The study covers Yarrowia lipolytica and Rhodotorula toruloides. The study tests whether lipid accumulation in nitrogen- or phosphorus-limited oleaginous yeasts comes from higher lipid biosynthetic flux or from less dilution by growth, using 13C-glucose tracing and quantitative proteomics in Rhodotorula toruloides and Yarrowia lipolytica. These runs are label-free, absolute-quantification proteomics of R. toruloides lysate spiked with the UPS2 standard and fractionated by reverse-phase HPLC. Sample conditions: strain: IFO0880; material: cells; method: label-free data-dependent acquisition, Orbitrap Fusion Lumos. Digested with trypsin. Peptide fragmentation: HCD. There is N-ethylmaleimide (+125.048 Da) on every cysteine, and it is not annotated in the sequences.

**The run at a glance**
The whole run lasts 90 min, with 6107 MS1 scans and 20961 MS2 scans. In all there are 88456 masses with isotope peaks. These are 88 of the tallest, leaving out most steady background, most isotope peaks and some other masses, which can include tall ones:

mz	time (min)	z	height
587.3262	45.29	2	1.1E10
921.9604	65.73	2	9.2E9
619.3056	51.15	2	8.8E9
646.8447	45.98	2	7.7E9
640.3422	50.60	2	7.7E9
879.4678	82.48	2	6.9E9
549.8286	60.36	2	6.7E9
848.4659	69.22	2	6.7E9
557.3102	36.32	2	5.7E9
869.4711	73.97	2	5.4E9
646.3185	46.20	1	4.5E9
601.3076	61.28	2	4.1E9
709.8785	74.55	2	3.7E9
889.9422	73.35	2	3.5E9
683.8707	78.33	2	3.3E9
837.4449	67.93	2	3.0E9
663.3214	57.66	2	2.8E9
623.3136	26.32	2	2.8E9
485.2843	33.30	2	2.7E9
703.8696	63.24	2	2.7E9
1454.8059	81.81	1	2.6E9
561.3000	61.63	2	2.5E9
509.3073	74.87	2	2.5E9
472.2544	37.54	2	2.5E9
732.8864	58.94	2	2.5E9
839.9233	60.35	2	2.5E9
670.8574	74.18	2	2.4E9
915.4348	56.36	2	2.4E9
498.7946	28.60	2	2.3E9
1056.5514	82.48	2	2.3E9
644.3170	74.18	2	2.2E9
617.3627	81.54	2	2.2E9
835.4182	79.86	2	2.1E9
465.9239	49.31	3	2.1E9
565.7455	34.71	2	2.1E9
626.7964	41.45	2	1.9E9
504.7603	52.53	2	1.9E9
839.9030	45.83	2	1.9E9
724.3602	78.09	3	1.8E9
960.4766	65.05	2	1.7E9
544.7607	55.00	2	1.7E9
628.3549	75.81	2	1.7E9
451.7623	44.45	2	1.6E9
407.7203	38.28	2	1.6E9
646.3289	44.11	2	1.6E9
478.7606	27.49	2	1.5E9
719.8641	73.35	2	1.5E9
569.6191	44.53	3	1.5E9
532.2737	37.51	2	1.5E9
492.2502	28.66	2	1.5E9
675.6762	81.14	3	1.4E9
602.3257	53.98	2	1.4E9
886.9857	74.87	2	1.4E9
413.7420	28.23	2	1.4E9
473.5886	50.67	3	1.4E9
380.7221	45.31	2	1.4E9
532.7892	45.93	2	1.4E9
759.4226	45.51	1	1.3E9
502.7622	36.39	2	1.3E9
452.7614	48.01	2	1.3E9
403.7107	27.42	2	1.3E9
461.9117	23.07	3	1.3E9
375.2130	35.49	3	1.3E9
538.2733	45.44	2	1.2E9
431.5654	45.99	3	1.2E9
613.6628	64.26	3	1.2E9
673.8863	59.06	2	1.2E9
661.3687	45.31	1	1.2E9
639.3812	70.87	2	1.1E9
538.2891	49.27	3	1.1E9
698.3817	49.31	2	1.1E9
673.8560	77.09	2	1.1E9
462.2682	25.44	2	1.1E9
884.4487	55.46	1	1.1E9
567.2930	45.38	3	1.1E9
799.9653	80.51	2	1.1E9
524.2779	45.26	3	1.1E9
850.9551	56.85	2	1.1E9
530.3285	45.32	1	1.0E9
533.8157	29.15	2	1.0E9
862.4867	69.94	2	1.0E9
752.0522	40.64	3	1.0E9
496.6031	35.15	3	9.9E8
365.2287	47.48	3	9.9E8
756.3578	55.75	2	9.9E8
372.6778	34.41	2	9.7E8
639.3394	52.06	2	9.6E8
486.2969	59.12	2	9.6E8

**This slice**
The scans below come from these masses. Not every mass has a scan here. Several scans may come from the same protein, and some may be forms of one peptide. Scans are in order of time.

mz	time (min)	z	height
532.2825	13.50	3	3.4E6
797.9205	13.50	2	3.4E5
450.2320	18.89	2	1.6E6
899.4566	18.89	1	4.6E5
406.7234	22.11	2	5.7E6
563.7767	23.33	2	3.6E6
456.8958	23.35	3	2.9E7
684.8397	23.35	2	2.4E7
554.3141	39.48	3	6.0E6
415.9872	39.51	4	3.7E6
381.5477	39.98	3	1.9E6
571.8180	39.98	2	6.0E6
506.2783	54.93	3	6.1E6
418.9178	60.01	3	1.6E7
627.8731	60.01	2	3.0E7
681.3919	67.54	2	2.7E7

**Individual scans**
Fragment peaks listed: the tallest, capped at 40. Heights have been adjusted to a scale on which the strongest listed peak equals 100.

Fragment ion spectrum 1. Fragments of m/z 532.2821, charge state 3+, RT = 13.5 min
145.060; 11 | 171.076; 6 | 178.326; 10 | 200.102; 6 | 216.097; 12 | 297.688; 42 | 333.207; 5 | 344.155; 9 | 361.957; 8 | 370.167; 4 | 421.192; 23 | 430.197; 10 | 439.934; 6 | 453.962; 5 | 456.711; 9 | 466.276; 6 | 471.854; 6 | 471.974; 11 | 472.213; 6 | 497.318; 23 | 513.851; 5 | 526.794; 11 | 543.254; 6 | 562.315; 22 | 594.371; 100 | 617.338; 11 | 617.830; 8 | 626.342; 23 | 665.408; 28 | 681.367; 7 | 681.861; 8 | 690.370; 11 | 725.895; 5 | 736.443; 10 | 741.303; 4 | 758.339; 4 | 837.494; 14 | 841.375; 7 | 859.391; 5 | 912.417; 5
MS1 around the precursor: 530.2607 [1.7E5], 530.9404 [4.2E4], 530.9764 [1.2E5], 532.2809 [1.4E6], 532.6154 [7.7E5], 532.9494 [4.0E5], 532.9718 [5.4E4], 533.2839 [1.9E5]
Interpretation: SGAQQASQTAAPPPRK (very high)
Assigned peaks:
- 594.371: y5
- 297.688: y5 2+
- 665.408: y6
- 497.318: y4
- 626.342: y12 2+
- 562.315: y11 2+
- 837.494: y8
- 216.097: b3
- 617.338: y12-H2O 2+
- 145.060: b2
- 526.794: y10 2+
- 690.370: y13 2+
- 736.443: y7
- 344.155: b4
- 681.861: y13-NH3 2+
- 617.830: y12-NH3 2+
- 681.367: y13-H2O 2+
- 841.375: b9-H2O
- 472.213: b5
- 543.254: b6
- 200.102: int(AQ)
- 333.207: y6 2+
- 725.895: y14 2+
- 859.391: b9
- 912.417: b10-H2O
- 758.339: b8

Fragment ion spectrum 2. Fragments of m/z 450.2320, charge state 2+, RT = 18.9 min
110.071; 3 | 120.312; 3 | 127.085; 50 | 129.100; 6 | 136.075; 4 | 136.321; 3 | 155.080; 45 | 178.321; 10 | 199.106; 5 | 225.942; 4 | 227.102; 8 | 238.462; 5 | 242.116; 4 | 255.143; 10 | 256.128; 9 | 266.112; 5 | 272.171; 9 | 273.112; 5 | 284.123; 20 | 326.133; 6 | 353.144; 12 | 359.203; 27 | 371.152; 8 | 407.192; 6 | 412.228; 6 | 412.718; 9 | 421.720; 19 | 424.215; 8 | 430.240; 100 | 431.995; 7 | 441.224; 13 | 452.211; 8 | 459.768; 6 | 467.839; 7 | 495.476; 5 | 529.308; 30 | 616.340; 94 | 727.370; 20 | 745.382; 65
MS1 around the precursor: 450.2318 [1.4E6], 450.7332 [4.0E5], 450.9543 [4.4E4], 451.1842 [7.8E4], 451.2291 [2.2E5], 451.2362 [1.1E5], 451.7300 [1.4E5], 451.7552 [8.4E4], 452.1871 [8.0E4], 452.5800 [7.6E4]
Interpretation: GPESVASPR (very high)
Assigned peaks:
- 430.240: y4
- 616.340: y6
- 745.382: y7
- 127.085: a2
- 155.080: b2
- 529.308: y5
- 359.203: y3
- 727.370: y7-H2O
- 284.123: b3
- 421.720: y8 2+
- 441.224: precursor-H2O 2+
- 353.144: b4-H2O
- 255.143: y2-NH3
- 412.718: y8-H2O 2+
- 272.171: y2
- 256.128: a3
- 371.152: b4
- 227.102: int(PE)
- 452.211: b5-H2O
- 412.228: y4-H2O
- 199.106: int(PE-CO)
- 266.112: b3-H2O

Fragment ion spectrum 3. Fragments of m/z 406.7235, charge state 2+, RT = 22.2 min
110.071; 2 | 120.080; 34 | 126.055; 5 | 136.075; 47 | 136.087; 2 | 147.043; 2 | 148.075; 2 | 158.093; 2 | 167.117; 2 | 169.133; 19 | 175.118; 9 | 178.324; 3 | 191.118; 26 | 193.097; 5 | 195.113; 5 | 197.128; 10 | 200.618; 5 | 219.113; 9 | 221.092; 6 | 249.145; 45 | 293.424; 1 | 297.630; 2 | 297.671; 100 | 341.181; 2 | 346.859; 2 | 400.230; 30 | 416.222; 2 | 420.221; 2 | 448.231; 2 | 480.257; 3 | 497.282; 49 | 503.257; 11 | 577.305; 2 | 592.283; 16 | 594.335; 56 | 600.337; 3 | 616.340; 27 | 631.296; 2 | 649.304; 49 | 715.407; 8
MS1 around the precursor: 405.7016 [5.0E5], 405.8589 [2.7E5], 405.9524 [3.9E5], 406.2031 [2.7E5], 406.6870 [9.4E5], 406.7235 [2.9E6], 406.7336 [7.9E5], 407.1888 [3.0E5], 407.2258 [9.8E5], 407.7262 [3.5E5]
Interpretation: FAPPPQR (high)
Assigned peaks:
- 297.671: y5 2+
- 594.335: y5
- 497.282: y4
- 249.145: y4 2+
- 120.080: immonium F
- 400.230: y3
- 191.118: a2
- 219.113: b2
- 175.118: y1
- 195.113: int(PP)
- 480.257: y4-NH3
- 577.305: y5-NH3
- 420.221: int(PPPQ)
- 167.117: int(PP-CO)
- 158.093: y1-NH3

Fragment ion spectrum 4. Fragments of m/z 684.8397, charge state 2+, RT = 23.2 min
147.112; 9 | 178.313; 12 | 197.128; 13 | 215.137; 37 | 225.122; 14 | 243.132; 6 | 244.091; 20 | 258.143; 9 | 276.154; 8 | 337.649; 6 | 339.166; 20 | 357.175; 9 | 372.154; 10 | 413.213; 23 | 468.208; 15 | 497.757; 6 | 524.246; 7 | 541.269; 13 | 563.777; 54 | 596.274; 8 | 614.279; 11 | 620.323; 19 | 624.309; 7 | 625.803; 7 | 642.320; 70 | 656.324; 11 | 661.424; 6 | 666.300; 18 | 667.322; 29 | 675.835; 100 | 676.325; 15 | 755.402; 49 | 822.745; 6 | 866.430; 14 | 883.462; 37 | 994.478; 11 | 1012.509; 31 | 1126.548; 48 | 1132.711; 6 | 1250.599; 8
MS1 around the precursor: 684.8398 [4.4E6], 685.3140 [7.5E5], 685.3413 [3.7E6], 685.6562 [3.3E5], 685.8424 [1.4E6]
Interpretation: ELNEQITQHEK (very high)
Assigned peaks:
- 675.835: precursor-H2O 2+
- 642.320: y5
- 563.777: y9 2+
- 755.402: y6
- 1126.548: y9
- 883.462: y7
- 215.137: a2
- 1012.509: y8
- 413.213: y3
- 339.166: b3-H2O
- 244.091: int(NE)
- 620.323: y10 2+
- 676.325: precursor-NH3 2+
- 468.208: b4-H2O
- 225.122: b2-H2O
- 866.430: y7-NH3
- 541.269: y4
- 614.279: b5
- 994.478: y8-H2O
- 147.112: y1
- 357.175: b3
- 258.143: y2-H2O
- 276.154: y2
- 596.274: b5-H2O
- 524.246: y4-NH3
- 624.309: y5-H2O
- 497.757: y8-H2O 2+
- 243.132: b2

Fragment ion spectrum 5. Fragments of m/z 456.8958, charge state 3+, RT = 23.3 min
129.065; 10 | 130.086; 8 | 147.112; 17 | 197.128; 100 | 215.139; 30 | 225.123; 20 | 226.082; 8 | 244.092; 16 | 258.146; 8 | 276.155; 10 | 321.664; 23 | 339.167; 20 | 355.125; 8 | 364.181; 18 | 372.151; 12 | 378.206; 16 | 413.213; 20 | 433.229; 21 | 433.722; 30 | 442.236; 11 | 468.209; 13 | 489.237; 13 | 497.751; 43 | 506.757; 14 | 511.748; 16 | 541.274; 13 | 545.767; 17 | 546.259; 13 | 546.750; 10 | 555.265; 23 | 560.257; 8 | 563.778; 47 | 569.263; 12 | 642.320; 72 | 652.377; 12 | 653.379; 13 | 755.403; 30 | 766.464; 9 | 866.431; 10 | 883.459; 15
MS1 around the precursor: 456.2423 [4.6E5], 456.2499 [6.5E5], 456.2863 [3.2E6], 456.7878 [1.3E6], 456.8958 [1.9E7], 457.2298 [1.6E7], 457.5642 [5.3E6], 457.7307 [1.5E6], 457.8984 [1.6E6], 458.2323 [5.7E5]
The same neutral mass as scan 4, at another charge and at about the same time. Shared peaks include scan 4's y1, y2, y3, y4, y5, y6, y7 and y9 2+.
Interpretation: ELNEQITQHEK (very high)
Assigned peaks:
- 642.320: y5
- 563.778: y9 2+
- 497.751: y8-H2O 2+
- 215.139: a2
- 755.403: y6
- 433.722: y7-NH3 2+
- 555.265: y9-NH3 2+
- 321.664: y5 2+
- 433.229: y7-H2O 2+
- 339.167: b3-H2O
- 225.123: b2-H2O
- 413.213: y3
- 147.112: y1
- 244.092: int(NE)
- 378.206: y6 2+
- 883.459: y7
- 506.757: y8 2+
- 468.209: b4-H2O
- 541.274: y4
- 372.151: int(NEQ)
- 442.236: y7 2+
- 866.431: y7-NH3
- 276.155: y2
- 130.086: y1-NH3
- 226.082: int(NE-H2O)
- 258.146: y2-H2O

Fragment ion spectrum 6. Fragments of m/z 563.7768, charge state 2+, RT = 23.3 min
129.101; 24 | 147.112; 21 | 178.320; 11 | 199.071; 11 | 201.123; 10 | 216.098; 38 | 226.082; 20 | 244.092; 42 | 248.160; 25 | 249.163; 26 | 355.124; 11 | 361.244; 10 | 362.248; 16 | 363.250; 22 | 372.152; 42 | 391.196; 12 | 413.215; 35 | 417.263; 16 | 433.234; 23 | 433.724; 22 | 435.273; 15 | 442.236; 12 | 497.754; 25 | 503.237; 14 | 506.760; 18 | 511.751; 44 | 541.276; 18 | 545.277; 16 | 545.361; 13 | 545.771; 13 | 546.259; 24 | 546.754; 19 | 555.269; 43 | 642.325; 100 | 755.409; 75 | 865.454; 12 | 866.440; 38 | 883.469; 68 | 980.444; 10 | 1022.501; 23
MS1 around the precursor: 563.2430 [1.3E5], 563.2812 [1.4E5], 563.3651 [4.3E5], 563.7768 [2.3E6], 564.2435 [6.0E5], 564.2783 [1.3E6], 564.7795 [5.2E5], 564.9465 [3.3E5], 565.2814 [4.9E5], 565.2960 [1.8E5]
Against scan 4, the neutral mass is about 242.13 Da lighter. The two peak together, so the shorter may have broken off the longer in the ion source. The peaks in common include that scan's y1, y3, y4, y5, y6 and y7. Shifted by that mass: scan 4's b5 to 372.152 (b3 here).
Interpretation: NEQITQHEK (very high)
Assigned peaks:
- 642.325: y5
- 755.409: y6
- 883.469: y7
- 555.269: precursor-NH3 2+
- 244.092: b2
- 372.152: b3
- 216.098: a2
- 866.440: y7-NH3
- 413.215: y3
- 497.754: y8-H2O 2+
- 129.101: y1-H2O
- 433.234: y7-H2O 2+
- 433.724: y7-NH3 2+
- 147.112: y1
- 226.082: b2-H2O
- 506.760: y8 2+
- 541.276: y4
- 865.454: y7-H2O
- 442.236: y7 2+
- 355.124: b3-NH3
- 980.444: b8

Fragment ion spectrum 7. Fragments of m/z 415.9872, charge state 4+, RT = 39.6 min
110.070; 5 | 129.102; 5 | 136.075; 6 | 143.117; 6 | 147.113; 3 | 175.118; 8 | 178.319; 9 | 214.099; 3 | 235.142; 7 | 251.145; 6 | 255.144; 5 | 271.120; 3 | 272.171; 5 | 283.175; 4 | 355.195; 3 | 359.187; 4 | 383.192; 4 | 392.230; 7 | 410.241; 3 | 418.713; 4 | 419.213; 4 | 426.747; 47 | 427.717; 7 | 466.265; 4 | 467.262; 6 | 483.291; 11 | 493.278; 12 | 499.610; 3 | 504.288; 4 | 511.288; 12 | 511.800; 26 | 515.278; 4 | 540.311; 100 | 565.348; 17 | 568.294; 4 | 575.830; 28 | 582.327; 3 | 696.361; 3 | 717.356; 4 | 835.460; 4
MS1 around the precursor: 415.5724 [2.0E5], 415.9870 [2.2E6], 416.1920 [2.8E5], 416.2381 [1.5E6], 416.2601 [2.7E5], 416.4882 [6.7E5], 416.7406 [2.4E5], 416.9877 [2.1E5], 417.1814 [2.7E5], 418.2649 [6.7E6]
Interpretation: KPPSTAGGLMRPPVPR (very high)
Assigned peaks:
- 540.311: y10 2+
- 426.747: y7 2+
- 575.830: y11 2+
- 511.800: y9 2+
- 565.348: y5
- 493.278: b5-H2O
- 511.288: b5
- 483.291: y8 2+
- 175.118: y1
- 392.230: b4-H2O
- 272.171: y2
- 255.144: y2-NH3
- 383.192: int(PPST)
- 283.175: y5 2+
- 835.460: y7-NH3
- 696.361: b8
- 410.241: b4
- 582.327: b6

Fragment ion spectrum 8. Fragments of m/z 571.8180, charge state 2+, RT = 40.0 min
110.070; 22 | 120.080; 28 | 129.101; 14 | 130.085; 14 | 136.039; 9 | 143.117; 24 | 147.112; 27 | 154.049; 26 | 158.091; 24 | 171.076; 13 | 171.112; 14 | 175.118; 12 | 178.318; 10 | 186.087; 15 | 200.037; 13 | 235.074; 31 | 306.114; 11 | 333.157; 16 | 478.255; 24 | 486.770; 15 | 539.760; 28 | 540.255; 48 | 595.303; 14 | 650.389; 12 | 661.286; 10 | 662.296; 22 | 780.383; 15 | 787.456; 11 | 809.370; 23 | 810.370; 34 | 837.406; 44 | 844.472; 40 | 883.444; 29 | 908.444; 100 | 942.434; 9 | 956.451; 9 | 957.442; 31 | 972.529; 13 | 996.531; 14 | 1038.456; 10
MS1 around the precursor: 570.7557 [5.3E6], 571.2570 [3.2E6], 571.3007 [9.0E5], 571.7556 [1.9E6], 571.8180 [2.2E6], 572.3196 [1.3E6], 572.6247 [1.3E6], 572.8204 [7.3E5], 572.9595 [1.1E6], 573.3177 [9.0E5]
Interpretation: GLQGHYNLLK (very high)
Assigned peaks:
- 844.472: y7
- 883.444: b8
- 147.112: y1
- 143.117: a2
- 478.255: y8-NH3 2+
- 110.070: immonium H
- 486.770: y8 2+
- 130.085: y1-NH3
- 996.531: b9
- 129.101: y1-H2O
- 171.112: b2
- 972.529: y8
- 650.389: y5
- 787.456: y6

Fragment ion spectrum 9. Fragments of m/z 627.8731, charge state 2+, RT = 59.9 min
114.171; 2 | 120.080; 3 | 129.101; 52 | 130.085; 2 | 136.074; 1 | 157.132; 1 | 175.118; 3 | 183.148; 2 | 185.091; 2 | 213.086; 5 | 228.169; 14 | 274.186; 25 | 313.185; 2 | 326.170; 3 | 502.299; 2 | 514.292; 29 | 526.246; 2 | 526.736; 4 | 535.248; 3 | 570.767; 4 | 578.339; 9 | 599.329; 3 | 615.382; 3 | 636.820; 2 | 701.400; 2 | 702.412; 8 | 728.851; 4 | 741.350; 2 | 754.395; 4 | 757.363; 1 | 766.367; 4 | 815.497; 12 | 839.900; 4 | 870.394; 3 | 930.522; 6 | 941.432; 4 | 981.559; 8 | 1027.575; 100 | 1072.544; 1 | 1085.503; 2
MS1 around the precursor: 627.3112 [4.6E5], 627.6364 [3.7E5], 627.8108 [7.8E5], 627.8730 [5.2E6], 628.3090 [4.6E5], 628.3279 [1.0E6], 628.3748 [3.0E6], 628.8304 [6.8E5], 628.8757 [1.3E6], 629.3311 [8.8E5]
Interpretation: VKPDLSLIDVR (very high)
Assigned peaks:
- 1027.575: y9
- 514.292: y9 2+
- 274.186: y2
- 228.169: b2
- 815.497: y7
- 578.339: y10 2+
- 702.412: y6
- 981.559: b9
- 930.522: y8
- 213.086: int(PD)
- 326.170: int(PDL)
- 615.382: y5
- 175.118: y1
- 185.091: int(PD-CO)
- 502.299: y4

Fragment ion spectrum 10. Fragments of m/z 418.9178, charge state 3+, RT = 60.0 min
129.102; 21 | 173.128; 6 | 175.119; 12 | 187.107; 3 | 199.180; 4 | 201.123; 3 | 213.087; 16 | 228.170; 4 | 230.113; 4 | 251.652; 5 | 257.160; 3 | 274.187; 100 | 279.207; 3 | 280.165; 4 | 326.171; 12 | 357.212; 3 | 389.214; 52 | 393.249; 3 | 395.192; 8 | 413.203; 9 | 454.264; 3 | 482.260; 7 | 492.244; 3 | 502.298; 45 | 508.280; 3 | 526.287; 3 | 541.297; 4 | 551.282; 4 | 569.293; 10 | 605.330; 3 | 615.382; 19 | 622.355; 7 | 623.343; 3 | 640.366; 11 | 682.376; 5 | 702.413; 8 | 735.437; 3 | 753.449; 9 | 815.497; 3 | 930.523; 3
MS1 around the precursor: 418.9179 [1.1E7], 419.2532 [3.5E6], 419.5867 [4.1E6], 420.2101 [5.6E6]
Same neutral mass as scan 9, in a different charge state and at about the same time. Shared peaks include scan 9's b2, y1, y2, y4, y5, y6, y7 and y8.
Interpretation: VKPDLSLIDVR (very high)
Assigned peaks:
- 274.187: y2
- 389.214: y3
- 502.298: y4
- 615.382: y5
- 213.087: int(PD)
- 175.119: y1
- 326.171: int(PDL)
- 640.366: b6
- 753.449: b7
- 413.203: int(PDLS)
- 702.413: y6
- 622.355: b6-H2O
- 173.128: int(LS-CO)
- 251.652: y4 2+
- 228.170: b2
- 623.343: b6-NH3
- 526.287: int(PDLSL)
- 257.160: y2-NH3
- 201.123: int(LS)
- 930.523: y8
- 815.497: y7
- 454.264: int(KPDL)
- 735.437: b7-H2O

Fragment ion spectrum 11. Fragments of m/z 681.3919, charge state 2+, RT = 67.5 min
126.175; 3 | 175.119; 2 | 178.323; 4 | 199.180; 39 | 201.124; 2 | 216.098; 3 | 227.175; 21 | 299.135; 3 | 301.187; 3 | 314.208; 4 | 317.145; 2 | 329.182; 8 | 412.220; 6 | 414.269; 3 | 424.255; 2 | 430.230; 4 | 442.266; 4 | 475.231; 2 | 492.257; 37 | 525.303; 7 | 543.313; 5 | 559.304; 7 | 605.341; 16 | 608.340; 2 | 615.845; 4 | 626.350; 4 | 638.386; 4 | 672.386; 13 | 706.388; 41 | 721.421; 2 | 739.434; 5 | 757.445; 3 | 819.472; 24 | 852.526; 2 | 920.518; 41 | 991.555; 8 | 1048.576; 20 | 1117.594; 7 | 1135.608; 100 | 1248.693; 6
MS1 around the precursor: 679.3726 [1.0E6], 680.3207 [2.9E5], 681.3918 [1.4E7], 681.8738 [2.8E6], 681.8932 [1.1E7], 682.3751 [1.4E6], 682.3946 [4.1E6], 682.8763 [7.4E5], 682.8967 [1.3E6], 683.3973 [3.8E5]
Interpretation: ILSGATLTLPYGR (very high)
Assigned peaks:
- 1135.608: y11
- 920.518: y8
- 706.388: y6
- 199.180: a2
- 492.257: y4
- 819.472: y7
- 227.175: b2
- 1048.576: y10
- 605.341: y5
- 672.386: precursor-H2O 2+
- 329.182: int(LSGA)
- 991.555: y9
- 525.303: b6-H2O
- 559.304: y11-H2O 2+
- 1117.594: y11-H2O
- 1248.693: y12
- 543.313: b6
- 739.434: b8-H2O
- 638.386: b7-H2O
- 314.208: b3
- 442.266: b5
- 615.845: y12-H2O 2+
- 216.098: int(SGA)
- 414.269: a5
- 757.445: b8
- 475.231: y4-NH3
- 424.255: b5-H2O
- 317.145: int(SGAT)
- 175.119: y1
- 201.124: int(LS)
- 852.526: b9-H2O

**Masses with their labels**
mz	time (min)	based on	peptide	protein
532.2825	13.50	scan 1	SGAQQASQTAAPPPRK	Protein transport protein sec16 (A0A0K3CCZ0)
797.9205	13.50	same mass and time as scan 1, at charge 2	SGAQQASQTAAPPPRK	Protein transport protein sec16 (A0A0K3CCZ0)
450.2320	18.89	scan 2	GPESVASPR	Protein transport protein sec16 (A0A0K3CCZ0)
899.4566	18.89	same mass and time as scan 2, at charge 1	GPESVASPR	Protein transport protein sec16 (A0A0K3CCZ0)
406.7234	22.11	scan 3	FAPPPQR	Protein transport protein sec16 (A0A0K3CCZ0)
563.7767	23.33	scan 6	NEQITQHEK	Putative regulation of translational elongation-related protein (A0A0K3CD99)
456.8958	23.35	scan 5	ELNEQITQHEK	Putative regulation of translational elongation-related protein (A0A0K3CD99)
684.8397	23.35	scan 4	ELNEQITQHEK	Putative regulation of translational elongation-related protein (A0A0K3CD99)
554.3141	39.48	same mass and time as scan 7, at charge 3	KPPSTAGGLMRPPVPR	Protein transport protein sec16 (A0A0K3CCZ0)
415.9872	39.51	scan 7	KPPSTAGGLMRPPVPR	Protein transport protein sec16 (A0A0K3CCZ0)
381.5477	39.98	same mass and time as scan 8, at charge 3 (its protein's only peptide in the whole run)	GLQGHYNLLK	Peroxisomal membrane protein 4 (A0A511KFP6) (rests on one peptide)
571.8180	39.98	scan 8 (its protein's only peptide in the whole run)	GLQGHYNLLK	Peroxisomal membrane protein 4 (A0A511KFP6) (rests on one peptide)
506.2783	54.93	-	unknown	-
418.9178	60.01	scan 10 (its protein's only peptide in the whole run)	VKPDLSLIDVR	Uncharacterized protein (A0A2S9ZXV3) (rests on one peptide)
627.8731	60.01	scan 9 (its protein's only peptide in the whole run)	VKPDLSLIDVR	Uncharacterized protein (A0A2S9ZXV3) (rests on one peptide)
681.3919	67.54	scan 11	ILSGATLTLPYGR	Putative regulation of translational elongation-related protein (A0A0K3CD99)

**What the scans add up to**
- Scans 1, 2, 3 and 7: 4 peptides of Protein transport protein sec16 (FGENESH: predicted gene_6.397, A0A0K3CCZ0). These scans cover residues 642-666, 786-801 and 896-902 of its 2264 residues.
- Scans 4, 5, 6 and 11: 3 peptides of Putative regulation of translational elongation-related protein (FGENESH: predicted gene_4.157, A0A0K3CD99). These scans cover residues 202-214 and 280-290 of its 750 residues.